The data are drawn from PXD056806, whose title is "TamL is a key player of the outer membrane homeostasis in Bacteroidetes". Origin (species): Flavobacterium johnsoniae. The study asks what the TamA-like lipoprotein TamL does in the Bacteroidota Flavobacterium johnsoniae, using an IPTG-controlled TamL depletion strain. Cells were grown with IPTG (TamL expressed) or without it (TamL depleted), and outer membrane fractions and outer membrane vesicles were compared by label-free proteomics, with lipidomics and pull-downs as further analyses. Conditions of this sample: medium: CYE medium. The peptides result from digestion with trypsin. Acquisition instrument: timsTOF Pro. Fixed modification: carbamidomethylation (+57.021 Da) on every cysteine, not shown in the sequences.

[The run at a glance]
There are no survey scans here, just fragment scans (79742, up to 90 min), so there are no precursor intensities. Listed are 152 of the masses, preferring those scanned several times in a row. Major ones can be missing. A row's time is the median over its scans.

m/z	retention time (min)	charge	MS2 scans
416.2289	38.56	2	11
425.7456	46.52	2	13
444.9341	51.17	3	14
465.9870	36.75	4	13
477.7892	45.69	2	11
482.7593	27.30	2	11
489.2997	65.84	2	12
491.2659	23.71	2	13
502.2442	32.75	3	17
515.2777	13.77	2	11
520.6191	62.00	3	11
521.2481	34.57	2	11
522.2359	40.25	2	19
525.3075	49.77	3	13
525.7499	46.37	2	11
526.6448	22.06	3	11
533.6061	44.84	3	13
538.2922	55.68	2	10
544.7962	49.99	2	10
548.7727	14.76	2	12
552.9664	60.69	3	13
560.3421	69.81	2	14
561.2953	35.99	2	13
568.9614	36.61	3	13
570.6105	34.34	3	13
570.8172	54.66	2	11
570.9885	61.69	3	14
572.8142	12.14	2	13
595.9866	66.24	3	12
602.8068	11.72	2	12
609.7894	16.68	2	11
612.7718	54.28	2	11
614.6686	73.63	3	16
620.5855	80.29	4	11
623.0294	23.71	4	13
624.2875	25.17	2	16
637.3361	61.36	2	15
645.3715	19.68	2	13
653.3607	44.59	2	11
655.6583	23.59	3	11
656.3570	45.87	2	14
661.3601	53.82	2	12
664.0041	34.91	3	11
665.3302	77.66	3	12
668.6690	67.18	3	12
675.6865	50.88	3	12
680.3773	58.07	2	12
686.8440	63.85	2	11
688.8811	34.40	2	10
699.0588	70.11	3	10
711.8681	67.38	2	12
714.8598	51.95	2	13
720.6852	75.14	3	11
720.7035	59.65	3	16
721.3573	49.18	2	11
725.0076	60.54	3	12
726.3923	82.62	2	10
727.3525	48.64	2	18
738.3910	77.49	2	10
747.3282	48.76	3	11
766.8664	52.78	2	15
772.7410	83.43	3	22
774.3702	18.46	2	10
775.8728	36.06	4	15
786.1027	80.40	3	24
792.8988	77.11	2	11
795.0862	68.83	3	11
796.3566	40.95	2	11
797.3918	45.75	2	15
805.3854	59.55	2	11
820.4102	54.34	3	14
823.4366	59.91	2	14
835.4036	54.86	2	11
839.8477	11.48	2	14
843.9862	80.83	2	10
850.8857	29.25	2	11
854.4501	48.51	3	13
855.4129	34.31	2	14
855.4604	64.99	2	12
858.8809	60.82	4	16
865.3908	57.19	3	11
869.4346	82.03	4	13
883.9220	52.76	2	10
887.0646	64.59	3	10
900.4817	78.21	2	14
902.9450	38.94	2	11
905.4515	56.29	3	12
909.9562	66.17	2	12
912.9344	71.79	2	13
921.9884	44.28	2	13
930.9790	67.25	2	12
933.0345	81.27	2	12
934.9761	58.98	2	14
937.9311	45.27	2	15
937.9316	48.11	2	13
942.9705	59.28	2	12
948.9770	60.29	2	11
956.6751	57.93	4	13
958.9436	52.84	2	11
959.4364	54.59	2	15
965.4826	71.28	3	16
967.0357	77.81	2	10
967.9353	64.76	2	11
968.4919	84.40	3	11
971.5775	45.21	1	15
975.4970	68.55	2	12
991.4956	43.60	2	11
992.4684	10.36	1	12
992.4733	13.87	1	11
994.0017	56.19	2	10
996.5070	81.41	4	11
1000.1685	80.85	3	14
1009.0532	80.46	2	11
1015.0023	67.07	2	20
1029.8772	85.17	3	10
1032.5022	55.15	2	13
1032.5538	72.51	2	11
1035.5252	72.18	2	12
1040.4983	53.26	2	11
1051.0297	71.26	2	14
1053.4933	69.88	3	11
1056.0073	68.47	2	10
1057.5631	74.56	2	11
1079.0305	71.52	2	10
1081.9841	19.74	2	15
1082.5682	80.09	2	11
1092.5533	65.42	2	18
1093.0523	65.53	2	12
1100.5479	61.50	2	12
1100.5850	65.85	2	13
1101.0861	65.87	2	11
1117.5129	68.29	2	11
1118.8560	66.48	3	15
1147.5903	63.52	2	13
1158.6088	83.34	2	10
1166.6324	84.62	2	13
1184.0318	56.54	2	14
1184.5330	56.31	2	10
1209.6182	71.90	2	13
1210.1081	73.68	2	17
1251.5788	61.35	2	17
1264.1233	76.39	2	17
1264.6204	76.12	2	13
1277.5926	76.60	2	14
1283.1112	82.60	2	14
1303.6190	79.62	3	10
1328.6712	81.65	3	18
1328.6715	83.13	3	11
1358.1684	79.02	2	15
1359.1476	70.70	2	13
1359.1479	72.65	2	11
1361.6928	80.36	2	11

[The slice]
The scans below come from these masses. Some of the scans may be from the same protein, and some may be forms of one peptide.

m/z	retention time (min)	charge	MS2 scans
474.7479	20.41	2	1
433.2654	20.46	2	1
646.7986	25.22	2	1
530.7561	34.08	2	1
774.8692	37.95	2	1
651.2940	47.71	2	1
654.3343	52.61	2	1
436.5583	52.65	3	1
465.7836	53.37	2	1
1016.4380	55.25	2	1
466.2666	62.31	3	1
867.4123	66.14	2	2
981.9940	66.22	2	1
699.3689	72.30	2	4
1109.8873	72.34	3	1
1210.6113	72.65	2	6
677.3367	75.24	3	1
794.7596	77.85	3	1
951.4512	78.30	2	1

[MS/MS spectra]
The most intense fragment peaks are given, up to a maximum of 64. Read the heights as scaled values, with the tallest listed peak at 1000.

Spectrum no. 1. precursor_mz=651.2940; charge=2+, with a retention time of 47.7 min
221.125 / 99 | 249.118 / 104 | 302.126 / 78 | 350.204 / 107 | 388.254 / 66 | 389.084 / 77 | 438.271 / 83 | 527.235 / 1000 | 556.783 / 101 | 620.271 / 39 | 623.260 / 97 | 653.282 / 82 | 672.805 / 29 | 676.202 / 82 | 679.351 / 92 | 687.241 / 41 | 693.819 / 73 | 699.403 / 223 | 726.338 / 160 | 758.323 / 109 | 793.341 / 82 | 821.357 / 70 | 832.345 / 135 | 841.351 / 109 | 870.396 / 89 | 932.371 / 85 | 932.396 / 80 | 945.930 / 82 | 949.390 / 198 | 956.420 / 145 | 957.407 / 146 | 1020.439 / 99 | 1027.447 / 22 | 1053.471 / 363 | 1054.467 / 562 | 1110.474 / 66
Assignment: TFPYEDCTIR (confidence 90%)
Protein: CubicO group peptidase, beta-lactamase class C family (SAMN05444388_102346, A0A1M5J2I6)
Matched peaks: y6 = 793.341 | y7 = 956.420 | y8 = 1053.471 | y8 2+ = 527.235 | b5-H2O = 620.271 | a2 = 221.125

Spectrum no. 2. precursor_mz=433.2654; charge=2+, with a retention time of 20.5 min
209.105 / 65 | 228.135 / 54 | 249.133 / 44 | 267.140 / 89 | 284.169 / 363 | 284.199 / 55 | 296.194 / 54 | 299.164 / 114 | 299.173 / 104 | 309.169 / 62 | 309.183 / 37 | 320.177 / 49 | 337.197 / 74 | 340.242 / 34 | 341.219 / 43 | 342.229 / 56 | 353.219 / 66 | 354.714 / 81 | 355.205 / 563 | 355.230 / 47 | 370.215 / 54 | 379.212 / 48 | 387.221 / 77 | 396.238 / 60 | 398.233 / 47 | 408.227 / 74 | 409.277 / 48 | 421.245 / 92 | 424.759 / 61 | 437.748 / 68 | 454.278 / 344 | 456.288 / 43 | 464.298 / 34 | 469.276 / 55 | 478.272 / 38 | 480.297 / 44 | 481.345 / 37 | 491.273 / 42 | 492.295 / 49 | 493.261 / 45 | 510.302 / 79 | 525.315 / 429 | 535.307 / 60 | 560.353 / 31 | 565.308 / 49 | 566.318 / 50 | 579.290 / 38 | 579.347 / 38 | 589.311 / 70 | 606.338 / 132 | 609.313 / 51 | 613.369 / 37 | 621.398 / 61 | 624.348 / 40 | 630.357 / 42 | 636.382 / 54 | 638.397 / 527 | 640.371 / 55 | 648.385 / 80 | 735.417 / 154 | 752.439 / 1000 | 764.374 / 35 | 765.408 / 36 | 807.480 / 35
Assignment: INLAVAHK (confidence 99%)
Protein: 2,3-bisphosphoglycerate-independent phosphoglycerate mutase (gpmI, A5FJ26)
Matched peaks: y2 = 284.169 | y3 = 355.205 | y4 = 454.278 | y5 = 525.315 | y6 = 638.397 | y7 = 752.439 | b2 = 228.135 | b3 = 341.219 | y2-NH3 = 267.140 | y3-H2O = 337.197 | y7-NH3 = 735.417 | precursor-NH3 2+ = 424.759 | int(AH) = 209.105 | int(LAV) = 284.199 | int(NLA) = 299.173 | int(AVAH) = 379.212

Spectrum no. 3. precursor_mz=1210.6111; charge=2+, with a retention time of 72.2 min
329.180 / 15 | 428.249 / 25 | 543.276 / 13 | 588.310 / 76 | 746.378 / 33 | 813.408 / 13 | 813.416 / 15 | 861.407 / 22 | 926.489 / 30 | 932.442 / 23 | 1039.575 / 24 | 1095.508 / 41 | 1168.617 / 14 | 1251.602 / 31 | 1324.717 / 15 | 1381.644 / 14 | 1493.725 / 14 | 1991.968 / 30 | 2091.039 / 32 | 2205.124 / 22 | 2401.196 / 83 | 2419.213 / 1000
Assignment: unknown
Seems to contain ions of: NTLVNGGGVILEGVYADGTPNTTR, charge 2, m/z 1209.61; its peaks: b3 = 329.180 | b4 = 428.249 | y5 = 588.310 | y7 = 746.378 | y8 = 861.407 | y9 = 932.442 | y10 = 1095.508 | y12 = 1251.602 | y14 = 1493.725

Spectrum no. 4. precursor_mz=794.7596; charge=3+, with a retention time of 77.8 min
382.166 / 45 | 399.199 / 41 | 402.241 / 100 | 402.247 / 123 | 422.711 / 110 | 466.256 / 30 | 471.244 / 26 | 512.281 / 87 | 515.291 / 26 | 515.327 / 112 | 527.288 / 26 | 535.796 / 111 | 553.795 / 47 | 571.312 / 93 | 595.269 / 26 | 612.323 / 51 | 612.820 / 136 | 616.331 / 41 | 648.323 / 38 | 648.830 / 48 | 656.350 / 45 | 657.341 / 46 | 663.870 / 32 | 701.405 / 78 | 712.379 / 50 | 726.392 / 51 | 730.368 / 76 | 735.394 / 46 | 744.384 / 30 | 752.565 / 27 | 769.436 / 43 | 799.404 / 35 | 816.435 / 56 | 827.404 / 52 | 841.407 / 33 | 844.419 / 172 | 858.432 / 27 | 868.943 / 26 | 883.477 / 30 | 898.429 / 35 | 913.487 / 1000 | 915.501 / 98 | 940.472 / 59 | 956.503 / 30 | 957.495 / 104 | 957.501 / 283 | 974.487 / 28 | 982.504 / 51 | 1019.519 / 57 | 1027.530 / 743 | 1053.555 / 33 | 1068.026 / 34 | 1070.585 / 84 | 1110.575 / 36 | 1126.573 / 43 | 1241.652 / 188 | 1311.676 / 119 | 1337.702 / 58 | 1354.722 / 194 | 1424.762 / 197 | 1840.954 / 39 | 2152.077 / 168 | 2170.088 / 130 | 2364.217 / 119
Assignment: none found

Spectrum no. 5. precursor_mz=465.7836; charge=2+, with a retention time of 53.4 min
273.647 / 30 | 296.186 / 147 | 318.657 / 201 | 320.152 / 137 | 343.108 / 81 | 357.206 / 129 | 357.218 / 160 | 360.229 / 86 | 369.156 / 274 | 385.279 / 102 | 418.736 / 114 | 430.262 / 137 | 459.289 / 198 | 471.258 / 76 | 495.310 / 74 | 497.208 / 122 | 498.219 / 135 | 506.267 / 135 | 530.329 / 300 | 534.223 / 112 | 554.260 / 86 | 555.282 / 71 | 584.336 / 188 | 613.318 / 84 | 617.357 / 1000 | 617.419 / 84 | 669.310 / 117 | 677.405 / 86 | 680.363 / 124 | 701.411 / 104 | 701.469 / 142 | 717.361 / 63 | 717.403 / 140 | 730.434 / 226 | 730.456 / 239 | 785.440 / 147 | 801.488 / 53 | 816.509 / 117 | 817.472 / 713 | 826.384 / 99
Assignment: LSLSGINVK (confidence 99%)
Protein: Efflux transporter, RND family, MFP subunit (Fjoh_3932, A5FCY2)
Matched peaks: y3 = 360.229 | y5 = 530.329 | y6 = 617.357 | y7 = 730.456 | y8 = 817.472 | y7-NH3 2+ = 357.218

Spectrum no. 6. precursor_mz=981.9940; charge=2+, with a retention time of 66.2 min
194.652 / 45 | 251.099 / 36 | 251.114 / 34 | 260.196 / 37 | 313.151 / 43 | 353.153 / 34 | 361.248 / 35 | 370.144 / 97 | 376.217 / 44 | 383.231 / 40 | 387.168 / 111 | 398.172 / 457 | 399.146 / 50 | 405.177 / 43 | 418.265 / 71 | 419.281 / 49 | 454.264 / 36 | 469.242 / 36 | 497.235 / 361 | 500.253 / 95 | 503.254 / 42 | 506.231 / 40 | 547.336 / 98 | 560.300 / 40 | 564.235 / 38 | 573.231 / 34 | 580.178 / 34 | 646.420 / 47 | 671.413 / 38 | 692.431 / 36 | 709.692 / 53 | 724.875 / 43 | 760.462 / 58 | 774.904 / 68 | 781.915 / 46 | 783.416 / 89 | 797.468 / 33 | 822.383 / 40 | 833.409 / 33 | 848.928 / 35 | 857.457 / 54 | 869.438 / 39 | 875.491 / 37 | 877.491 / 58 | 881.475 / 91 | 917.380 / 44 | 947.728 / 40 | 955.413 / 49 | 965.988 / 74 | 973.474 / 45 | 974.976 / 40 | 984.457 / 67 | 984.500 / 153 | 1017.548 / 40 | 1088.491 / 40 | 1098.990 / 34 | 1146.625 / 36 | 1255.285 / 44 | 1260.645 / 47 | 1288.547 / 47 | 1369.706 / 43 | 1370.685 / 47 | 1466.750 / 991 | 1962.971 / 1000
Assignment: SYFVPNTYNSTASIGLTK (confidence 90%)
Protein: TonB-dependent transporter Oar-like beta-barrel domain-containing protein (Fjoh_3920, A5FCY5)
Matched peaks: y3 = 361.248 | y4 = 418.265 | y9 = 877.491 | y13 = 1369.706 | y14 = 1466.750 | y15 2+ = 783.416 | b2 = 251.099 | b3 = 398.172 | b4 = 497.235 | y7-H2O = 671.413 | y14-H2O 2+ = 724.875 | y15-NH3 2+ = 774.904 | b8-NH3 = 955.413 | a4 = 469.242 | precursor-NH3 2+ = 973.474 | precursor = 1962.971 | int(PNT) = 313.151

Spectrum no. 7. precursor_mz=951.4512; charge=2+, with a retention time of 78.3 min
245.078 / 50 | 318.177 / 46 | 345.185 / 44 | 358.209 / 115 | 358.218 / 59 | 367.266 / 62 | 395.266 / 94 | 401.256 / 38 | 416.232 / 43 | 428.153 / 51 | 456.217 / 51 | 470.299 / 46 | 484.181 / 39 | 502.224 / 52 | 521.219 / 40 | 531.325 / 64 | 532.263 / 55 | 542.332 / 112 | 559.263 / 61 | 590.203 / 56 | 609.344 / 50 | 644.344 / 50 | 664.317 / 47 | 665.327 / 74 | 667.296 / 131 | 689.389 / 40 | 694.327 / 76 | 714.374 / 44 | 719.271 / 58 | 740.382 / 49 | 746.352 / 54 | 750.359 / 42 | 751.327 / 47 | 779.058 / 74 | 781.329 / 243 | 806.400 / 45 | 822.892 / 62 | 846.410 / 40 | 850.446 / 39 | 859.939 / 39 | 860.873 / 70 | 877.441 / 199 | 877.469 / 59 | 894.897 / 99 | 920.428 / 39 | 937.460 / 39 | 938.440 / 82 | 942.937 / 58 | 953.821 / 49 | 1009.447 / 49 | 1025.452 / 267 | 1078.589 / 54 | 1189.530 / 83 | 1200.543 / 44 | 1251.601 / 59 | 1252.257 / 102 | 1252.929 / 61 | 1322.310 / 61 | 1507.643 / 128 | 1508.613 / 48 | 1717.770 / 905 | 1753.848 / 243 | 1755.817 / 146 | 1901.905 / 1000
Assignment: LAPIFGDYPFNFKDEE (confidence 99%)
Protein: CubicO group peptidase, beta-lactamase class C family (SAMN05444388_102346, A0A1M5J2I6)
Matched peaks: y5 = 667.296 | y6 = 781.329 | y8 = 1025.452 | y12 = 1507.643 | y14 = 1717.770 | y15 2+ = 894.897 | b4 = 395.266 | b5 = 542.332 | b7 = 714.374 | b8 = 877.441 | y4-H2O = 502.224 | precursor-NH3 2+ = 942.937 | int(PIF) = 358.209

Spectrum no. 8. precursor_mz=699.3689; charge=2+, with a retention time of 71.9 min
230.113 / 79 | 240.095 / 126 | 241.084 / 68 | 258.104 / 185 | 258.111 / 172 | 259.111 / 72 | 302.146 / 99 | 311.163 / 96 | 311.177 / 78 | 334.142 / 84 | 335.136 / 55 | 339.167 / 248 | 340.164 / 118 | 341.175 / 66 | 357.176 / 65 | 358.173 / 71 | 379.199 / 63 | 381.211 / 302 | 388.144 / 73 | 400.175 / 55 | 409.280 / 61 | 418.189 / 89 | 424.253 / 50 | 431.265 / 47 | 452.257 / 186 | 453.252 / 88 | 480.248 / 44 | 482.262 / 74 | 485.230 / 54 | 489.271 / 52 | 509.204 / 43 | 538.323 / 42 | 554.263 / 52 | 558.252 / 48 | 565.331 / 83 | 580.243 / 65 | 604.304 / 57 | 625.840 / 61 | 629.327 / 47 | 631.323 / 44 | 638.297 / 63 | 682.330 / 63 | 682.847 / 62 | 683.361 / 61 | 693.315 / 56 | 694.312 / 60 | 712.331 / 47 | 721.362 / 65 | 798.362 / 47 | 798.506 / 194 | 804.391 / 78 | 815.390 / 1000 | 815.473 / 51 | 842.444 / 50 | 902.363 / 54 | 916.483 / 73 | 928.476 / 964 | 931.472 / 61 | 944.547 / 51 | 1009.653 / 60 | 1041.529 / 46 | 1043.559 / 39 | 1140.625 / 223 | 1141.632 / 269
Assignment: EQVLIDAFTYAK (confidence 99%)
Protein: 2,3-bisphosphoglycerate-independent phosphoglycerate mutase (gpmI, A5FJ26)
Matched peaks: y3 = 381.211 | y4 = 482.262 | y5 = 629.327 | y7 = 815.390 | y8 = 928.476 | y10 = 1140.625 | b2 = 258.111 | b3 = 357.176 | b8 = 916.483 | y7-NH3 = 798.362 | y11-H2O 2+ = 625.840 | b2-H2O = 240.095 | b2-NH3 = 241.084 | b3-H2O = 339.167 | b5-H2O = 565.331 | a2 = 230.113 | y10 iso1 = 1141.632

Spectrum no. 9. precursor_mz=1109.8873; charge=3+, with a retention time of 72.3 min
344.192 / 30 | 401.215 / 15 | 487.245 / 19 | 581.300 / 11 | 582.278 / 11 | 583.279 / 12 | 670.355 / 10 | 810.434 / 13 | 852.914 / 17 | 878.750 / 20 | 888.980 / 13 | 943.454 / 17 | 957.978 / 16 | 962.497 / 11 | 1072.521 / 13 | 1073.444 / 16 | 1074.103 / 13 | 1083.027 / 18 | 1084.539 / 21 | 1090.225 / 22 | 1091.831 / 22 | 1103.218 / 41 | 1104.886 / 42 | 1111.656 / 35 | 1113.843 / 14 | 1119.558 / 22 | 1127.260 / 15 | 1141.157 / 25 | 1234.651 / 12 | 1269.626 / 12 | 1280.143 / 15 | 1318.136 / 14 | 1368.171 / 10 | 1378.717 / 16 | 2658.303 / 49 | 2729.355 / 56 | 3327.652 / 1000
Assignment: SGNLGGLATGDPTYTFQKPTSAPYTIDQLASR (confidence 60%)
Protein: TonB-dependent transporter Oar-like beta-barrel domain-containing protein (Fjoh_3920, A5FCY5), if the peptide is right
Matched peaks: y11 = 1234.651 | y24 = 2658.303 | y25 = 2729.355 | b8 = 670.355 | b11 = 943.454 | b22 2+ = 1083.027 | b7-H2O = 581.300 | precursor = 3327.652

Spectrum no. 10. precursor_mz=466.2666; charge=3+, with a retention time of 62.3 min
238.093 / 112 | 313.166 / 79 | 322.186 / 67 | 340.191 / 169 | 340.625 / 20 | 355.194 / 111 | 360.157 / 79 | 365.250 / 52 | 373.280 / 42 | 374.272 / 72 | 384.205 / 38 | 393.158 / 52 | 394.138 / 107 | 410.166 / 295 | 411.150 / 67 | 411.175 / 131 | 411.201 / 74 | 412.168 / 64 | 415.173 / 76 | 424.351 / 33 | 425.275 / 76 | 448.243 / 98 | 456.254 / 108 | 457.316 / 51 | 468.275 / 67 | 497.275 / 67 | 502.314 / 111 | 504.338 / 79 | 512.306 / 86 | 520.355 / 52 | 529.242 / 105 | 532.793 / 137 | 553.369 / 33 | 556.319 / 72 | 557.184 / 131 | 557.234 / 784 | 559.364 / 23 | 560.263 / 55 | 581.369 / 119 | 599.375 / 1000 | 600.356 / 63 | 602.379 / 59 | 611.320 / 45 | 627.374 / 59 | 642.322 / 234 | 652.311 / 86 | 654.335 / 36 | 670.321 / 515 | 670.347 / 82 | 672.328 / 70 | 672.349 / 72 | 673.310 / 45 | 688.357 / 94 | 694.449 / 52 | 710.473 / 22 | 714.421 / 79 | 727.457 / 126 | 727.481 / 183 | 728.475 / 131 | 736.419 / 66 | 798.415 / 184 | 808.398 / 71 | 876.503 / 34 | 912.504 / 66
Assignment: QS[-18.0106]PDFLKPELLK (confidence 80%)
Protein: CubicO group peptidase, beta-lactamase class C family (SAMN05444388_102346, A0A1M5J2I6), if the peptide is right
Matched peaks: y3 = 373.280 | y5 = 599.375 | y10 2+ = 600.356 | b4 = 410.166 | b5 = 557.234 | b6 = 670.321 | b7 = 798.415 | b8 2+ = 448.243 | y5-H2O = 581.369 | b6-H2O = 652.311 | a5 = 529.242 | a6 = 642.322 | int(KPE) = 355.194 | int(PDF) = 360.157

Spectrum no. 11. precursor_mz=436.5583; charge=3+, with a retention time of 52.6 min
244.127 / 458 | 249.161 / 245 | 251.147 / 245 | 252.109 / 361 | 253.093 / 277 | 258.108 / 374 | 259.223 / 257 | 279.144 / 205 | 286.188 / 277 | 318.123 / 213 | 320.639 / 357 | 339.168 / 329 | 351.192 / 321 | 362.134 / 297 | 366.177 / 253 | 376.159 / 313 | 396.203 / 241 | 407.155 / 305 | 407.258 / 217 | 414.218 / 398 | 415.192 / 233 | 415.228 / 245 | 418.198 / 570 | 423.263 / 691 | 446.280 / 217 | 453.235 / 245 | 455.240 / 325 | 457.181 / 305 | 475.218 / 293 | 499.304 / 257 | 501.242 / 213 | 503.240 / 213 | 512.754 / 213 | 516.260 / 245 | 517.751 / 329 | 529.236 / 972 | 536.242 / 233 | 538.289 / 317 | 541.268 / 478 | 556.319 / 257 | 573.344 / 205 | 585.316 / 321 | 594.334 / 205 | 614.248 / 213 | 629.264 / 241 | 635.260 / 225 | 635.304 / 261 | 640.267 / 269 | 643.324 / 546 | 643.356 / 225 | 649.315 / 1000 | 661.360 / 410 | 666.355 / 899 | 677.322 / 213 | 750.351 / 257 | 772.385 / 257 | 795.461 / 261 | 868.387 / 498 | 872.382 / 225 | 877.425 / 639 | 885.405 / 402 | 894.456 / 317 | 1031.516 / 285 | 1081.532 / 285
Assignment: YIHDLQDYIK (confidence 99%)
Protein: 2,3-bisphosphoglycerate-independent phosphoglycerate mutase (gpmI, A5FJ26)
Matched peaks: y3 = 423.263 | y4 = 538.289 | y5 = 666.355 | y7 = 894.456 | y8 = 1031.516 | y8 2+ = 516.260 | b3 = 414.218 | b4 = 529.236 | b7 = 885.405 | y5-NH3 = 649.315 | y7-NH3 = 877.425 | b3-H2O = 396.203 | b7-NH3 = 868.387 | a2 = 249.161 | int(IHD) = 366.177 | int(QDY) = 407.155

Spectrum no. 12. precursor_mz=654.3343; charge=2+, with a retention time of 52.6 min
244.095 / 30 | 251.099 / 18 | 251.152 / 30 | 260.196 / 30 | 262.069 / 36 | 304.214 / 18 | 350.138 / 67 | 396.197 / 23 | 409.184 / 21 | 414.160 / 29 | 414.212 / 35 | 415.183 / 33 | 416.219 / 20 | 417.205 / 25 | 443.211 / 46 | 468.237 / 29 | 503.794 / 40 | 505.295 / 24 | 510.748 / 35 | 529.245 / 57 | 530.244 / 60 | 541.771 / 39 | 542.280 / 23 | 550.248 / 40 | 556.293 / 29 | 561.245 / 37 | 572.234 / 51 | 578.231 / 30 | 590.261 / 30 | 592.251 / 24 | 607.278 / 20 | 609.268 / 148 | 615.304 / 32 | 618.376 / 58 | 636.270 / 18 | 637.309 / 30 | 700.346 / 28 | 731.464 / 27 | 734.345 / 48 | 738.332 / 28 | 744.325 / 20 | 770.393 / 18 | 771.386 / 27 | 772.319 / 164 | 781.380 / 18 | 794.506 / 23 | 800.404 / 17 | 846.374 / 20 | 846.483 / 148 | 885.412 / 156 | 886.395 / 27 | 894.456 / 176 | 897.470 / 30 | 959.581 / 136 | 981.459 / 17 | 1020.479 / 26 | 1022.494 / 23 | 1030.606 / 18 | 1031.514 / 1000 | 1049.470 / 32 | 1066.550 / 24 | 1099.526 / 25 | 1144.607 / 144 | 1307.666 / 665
Same neutral mass as scan 11, at another charge and at about the same time. Recurring here: that scan's b3, b4, b7, y7 and y8.
Assignment: YIHDLQDYIK (confidence 99%)
Protein: 2,3-bisphosphoglycerate-independent phosphoglycerate mutase (gpmI, A5FJ26)
Matched peaks: y2 = 260.196 | y7 = 894.456 | y8 = 1031.514 | y9 = 1144.607 | b3 = 414.212 | b4 = 529.245 | b6 = 770.393 | b7 = 885.412 | b7 2+ = 443.211 | b3-H2O = 396.197 | precursor = 1307.666

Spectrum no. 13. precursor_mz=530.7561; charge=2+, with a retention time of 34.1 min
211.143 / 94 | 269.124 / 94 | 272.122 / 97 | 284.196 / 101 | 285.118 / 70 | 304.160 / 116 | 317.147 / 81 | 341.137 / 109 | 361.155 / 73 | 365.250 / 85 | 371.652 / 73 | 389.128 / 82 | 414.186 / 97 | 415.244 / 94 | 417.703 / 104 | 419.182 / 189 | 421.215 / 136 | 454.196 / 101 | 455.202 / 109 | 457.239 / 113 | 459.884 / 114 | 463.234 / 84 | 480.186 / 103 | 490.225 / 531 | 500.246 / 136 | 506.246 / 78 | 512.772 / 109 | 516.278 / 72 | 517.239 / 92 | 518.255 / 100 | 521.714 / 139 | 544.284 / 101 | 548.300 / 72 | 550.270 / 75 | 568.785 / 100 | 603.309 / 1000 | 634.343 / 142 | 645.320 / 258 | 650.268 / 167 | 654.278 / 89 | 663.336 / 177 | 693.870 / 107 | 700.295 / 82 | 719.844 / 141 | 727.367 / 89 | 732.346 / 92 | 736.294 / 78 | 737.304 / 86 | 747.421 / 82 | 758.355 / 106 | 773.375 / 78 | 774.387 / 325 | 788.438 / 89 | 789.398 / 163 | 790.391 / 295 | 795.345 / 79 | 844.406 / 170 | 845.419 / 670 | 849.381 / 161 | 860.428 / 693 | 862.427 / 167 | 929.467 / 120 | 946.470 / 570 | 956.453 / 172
Assignment: AEAWIADER (confidence 99%)
Protein: Uncharacterized protein (SAMN05444388_102209, A0A1M5IQB6)
Matched peaks: y2 = 304.160 | y3 = 419.182 | y4 = 490.225 | y5 = 603.309 | y6 = 789.398 | y7 = 860.428 | b3 = 272.122 | int(EAWI) = 500.246

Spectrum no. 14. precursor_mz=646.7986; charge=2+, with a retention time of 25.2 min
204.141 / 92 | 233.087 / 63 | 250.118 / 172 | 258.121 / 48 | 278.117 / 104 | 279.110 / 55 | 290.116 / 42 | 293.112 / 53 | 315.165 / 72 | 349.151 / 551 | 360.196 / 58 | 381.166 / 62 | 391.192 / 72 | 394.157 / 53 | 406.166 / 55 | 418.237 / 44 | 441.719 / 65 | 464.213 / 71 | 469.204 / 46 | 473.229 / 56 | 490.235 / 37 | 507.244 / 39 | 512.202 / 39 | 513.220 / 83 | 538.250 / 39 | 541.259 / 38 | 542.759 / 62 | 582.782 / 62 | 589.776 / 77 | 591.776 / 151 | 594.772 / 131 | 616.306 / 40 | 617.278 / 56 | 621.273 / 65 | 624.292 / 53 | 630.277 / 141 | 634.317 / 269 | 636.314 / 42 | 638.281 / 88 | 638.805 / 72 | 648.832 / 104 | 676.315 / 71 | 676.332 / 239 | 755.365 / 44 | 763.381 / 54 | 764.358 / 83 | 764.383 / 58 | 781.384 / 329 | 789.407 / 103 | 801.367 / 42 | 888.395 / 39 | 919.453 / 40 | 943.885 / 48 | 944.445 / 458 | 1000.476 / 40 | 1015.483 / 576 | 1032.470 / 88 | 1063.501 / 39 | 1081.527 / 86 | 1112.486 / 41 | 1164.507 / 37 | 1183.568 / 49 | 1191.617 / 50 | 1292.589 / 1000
Assignment: NYAYFTDRDK (confidence 99%)
Protein: CubicO group peptidase, beta-lactamase class C family (SAMN05444388_102346, A0A1M5J2I6)
Matched peaks: y3 = 418.237 | y5 = 634.317 | y6 = 781.384 | y6 2+ = 391.192 | y7 = 944.445 | y8 = 1015.483 | y9 2+ = 589.776 | b2 = 278.117 | b3 = 349.151 | y5-H2O = 616.306 | y5-NH3 = 617.278 | y6-H2O = 763.381 | y6-NH3 = 764.358 | y7-NH3 2+ = 464.213 | a2 = 250.118 | precursor-NH3 2+ = 638.281 | precursor = 1292.589

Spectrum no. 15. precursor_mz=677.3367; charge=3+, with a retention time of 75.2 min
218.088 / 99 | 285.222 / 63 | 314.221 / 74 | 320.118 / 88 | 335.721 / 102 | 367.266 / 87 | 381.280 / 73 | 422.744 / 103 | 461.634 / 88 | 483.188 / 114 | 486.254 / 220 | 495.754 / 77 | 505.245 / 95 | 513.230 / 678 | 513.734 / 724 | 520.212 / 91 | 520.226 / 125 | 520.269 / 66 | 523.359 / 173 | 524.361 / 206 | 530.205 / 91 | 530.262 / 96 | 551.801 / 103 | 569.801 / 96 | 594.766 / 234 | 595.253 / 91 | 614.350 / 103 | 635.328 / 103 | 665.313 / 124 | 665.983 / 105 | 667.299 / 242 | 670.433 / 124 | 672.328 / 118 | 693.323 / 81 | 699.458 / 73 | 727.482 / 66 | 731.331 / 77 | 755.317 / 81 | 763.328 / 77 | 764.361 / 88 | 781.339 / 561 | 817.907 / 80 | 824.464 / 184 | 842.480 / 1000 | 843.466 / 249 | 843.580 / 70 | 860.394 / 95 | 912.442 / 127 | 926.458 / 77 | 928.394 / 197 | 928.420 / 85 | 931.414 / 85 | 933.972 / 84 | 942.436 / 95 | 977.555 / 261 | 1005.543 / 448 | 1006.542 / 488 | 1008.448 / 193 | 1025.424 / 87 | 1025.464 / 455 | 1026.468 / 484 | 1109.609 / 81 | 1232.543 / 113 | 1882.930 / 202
Relative to scan 7, this peptide measures about 128.10 Da heavier. The peaks in common include scan 7's y5, y6 and y8. Shifted by that mass: that scan's b4 to 523.359 (b5 here), b5 to 670.433 (b6 here), b7 to 842.480 (b8 here), b8 to 1005.543 (b9 here).
Assignment: KLAPIFGDYPFNFKDEE (confidence 99%)
Protein: CubicO group peptidase, beta-lactamase class C family (SAMN05444388_102346, A0A1M5J2I6)
Matched peaks: y4 = 520.226 | y5 = 667.299 | y6 = 781.339 | y7 = 928.394 | y8 = 1025.464 | y8 2+ = 513.230 | y9 2+ = 594.766 | b5 = 523.359 | b6 = 670.433 | b6 2+ = 335.721 | b8 = 842.480 | b9 = 1005.543 | b10 2+ = 551.801 | b16 = 1882.930 | y6-H2O = 763.328 | y8-NH3 = 1008.448 | y16-H2O 2+ = 942.436 | b8-H2O = 824.464 | int(FGDY) = 483.188 | int(NFKD) = 505.245 | int(PIFGD) = 530.262 | int(PIFGDY) = 693.323 | y8 2+ iso1 = 513.734 | b9 iso1 = 1006.542 | y8 iso1 = 1026.468

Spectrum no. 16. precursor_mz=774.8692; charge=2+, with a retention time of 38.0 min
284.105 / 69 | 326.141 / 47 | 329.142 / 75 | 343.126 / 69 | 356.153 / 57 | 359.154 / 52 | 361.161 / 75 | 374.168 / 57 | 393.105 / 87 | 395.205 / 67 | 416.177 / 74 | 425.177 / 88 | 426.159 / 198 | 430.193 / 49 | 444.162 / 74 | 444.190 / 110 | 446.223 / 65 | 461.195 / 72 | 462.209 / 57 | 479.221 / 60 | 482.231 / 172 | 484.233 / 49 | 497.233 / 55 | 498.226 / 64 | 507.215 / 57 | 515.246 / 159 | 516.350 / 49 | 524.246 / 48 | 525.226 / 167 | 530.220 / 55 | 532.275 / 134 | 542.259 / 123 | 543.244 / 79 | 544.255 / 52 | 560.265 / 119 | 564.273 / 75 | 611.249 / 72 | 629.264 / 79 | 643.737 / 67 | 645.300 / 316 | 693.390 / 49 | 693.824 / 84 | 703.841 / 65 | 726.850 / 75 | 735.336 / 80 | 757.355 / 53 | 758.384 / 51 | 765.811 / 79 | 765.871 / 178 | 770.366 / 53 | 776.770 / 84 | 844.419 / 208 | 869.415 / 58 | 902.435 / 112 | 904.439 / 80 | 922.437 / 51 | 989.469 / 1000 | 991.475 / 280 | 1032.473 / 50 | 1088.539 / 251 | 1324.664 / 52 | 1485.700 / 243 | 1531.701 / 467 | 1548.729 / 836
Assignment: SGTNTVSGSIYSYGR (confidence 99%)
Protein: TonB-dependent transporter Oar-like beta-barrel domain-containing protein (Fjoh_3920, A5FCY5)
Matched peaks: y3 = 395.205 | y4 = 482.231 | y5 = 645.300 | y6 = 758.384 | y8 = 902.435 | y9 = 989.469 | y10 = 1088.539 | b5 = 461.195 | b6 = 560.265 | b10 = 904.439 | b4-NH3 = 343.126 | b6-H2O = 542.259 | b6-NH3 = 543.244 | a6 = 532.275 | precursor-H2O 2+ = 765.871 | precursor = 1548.729 | int(GTNT) = 374.168

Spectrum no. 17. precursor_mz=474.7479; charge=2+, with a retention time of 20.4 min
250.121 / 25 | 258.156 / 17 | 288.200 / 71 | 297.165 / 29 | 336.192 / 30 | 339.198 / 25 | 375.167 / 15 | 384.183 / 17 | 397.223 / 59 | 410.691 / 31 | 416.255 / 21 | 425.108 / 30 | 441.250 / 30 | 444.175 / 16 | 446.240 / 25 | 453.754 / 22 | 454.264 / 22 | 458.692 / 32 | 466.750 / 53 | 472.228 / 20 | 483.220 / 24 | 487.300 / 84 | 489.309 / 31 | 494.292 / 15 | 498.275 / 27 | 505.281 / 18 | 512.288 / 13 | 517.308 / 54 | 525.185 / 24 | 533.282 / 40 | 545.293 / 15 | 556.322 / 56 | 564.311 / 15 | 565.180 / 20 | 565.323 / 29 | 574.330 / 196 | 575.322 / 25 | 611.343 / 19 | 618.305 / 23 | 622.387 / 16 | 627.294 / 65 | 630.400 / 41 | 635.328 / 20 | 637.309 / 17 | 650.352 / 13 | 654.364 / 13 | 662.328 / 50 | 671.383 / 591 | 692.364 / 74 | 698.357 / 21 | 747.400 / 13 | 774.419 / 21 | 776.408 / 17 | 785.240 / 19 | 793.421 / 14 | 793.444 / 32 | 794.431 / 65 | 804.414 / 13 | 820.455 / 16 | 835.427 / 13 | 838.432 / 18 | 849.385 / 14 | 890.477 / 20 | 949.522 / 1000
Assignment: NYPSAQLR (confidence 99%)
Protein: 2,3-bisphosphoglycerate-independent phosphoglycerate mutase (gpmI, A5FJ26)
Matched peaks: y2 = 288.200 | y3 = 416.255 | y4 = 487.300 | y5 = 574.330 | y6 = 671.383 | y6 2+ = 336.192 | b3 = 375.167 | y5-H2O = 556.322 | y6-NH3 = 654.364 | a2 = 250.121

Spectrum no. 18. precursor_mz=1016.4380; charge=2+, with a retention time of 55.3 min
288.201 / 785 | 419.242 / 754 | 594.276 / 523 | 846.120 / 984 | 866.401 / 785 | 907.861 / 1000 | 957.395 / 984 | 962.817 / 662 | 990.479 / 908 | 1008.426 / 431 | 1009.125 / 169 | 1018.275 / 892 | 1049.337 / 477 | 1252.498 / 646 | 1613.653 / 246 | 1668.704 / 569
Assignment: TVYTEWNNCDSDQMIR (confidence 90%)
Protein: Uncharacterized protein (SAMN05444388_102209, A0A1M5IQB6)
Matched peaks: y2 = 288.201 | y3 = 419.242 | y10 = 1252.498 | b5 = 594.276 | b8 = 1008.426 | y14-NH3 2+ = 907.861 | y15-NH3 2+ = 957.395

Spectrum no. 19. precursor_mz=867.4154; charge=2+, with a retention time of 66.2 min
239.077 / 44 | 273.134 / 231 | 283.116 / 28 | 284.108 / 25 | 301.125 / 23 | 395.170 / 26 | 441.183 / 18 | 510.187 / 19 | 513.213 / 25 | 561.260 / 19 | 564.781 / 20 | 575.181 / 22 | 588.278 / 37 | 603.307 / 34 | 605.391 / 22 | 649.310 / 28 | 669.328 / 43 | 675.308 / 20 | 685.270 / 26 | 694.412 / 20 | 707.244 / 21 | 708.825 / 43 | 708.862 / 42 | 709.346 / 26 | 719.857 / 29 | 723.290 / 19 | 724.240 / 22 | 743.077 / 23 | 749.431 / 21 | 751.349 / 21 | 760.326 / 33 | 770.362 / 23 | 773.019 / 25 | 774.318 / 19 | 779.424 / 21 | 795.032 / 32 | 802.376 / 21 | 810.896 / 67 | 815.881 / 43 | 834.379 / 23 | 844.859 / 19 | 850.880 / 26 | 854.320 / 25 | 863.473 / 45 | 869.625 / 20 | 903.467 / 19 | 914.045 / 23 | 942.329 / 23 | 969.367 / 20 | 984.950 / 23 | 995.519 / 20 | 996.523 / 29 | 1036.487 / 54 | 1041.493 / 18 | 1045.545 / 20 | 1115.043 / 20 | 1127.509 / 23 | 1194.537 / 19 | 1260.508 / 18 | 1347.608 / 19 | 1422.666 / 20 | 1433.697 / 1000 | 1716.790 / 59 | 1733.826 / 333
Assignment: NWPNNNMNGSFLVAR (confidence 60%)
Protein: CubicO group peptidase, beta-lactamase class C family (SAMN05444388_102346, A0A1M5J2I6), if the peptide is right
Matched peaks: y7 = 749.431 | y8 = 863.473 | y13 = 1433.697 | b2 = 301.125 | y13-NH3 2+ = 708.825 | b2-H2O = 283.116 | b2-NH3 = 284.108 | b6-NH3 = 723.290 | b7-NH3 = 854.320 | a2 = 273.134 | precursor = 1733.826 | int(PNNNMN) = 685.270

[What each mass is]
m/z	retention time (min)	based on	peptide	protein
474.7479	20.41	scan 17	NYPSAQLR	gpmI
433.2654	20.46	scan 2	INLAVAHK	gpmI
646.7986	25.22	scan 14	NYAYFTDRDK	CubicO group peptidase, beta-lactamase class C family (A0A1M5J2I6)
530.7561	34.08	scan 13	AEAWIADER	Uncharacterized protein (A0A1M5IQB6)
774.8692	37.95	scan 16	SGTNTVSGSIYSYGR	TonB-dependent transporter Oar-like beta-barrel domain-containing protein (A5FCY5)
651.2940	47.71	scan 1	TFPYEDCTIR	CubicO group peptidase, beta-lactamase class C family (A0A1M5J2I6)
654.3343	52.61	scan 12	YIHDLQDYIK	gpmI
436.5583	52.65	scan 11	YIHDLQDYIK	gpmI
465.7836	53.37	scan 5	LSLSGINVK	Efflux transporter, RND family, MFP subunit (A5FCY2)
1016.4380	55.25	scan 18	TVYTEWNNCDSDQMIR	Uncharacterized protein (A0A1M5IQB6)
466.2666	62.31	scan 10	QS[-18.0106]PDFLKPELLK (uncertain)	CubicO group peptidase, beta-lactamase class C family (A0A1M5J2I6), if the peptide is right
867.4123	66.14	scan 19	NWPNNNMNGSFLVAR (uncertain)	CubicO group peptidase, beta-lactamase class C family (A0A1M5J2I6), if the peptide is right
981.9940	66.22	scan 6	SYFVPNTYNSTASIGLTK	TonB-dependent transporter Oar-like beta-barrel domain-containing protein (A5FCY5)
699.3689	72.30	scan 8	EQVLIDAFTYAK	gpmI
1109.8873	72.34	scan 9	SGNLGGLATGDPTYTFQKPTSAPYTIDQLASR (uncertain)	TonB-dependent transporter Oar-like beta-barrel domain-containing protein (A5FCY5), if the peptide is right
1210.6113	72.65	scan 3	unassigned	-
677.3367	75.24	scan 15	KLAPIFGDYPFNFKDEE	CubicO group peptidase, beta-lactamase class C family (A0A1M5J2I6)
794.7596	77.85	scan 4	unassigned	-
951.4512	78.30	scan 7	LAPIFGDYPFNFKDEE	CubicO group peptidase, beta-lactamase class C family (A0A1M5J2I6)

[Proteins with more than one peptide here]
- Scans 1, 7, 14 and 15: 4 peptides of CubicO group peptidase, beta-lactamase class C family (SAMN05444388_102346, A0A1M5J2I6). These scans cover residues 147-156, 167-176 and 382-398 of its 398 residues. Scans 10 and 19 may belong here too.
- Scans 2, 8, 11, 12 and 17: 4 peptides of 2,3-bisphosphoglycerate-independent phosphoglycerate mutase (gpmI, A5FJ26). These scans cover residues 38-45, 81-88, 93-104 and 162-171 of its 505 residues.
- Scans 6 and 16: 2 peptides of TonB-dependent transporter Oar-like beta-barrel domain-containing protein (Fjoh_3920, A5FCY5). These scans cover residues 243-257 and 1011-1028 of its 1071 residues. Scan 9 may belong here too.
- Scans 13 and 18: 2 peptides of Uncharacterized protein (SAMN05444388_102209, A0A1M5IQB6). These scans cover residues 65-73 and 94-109 of its 319 residues.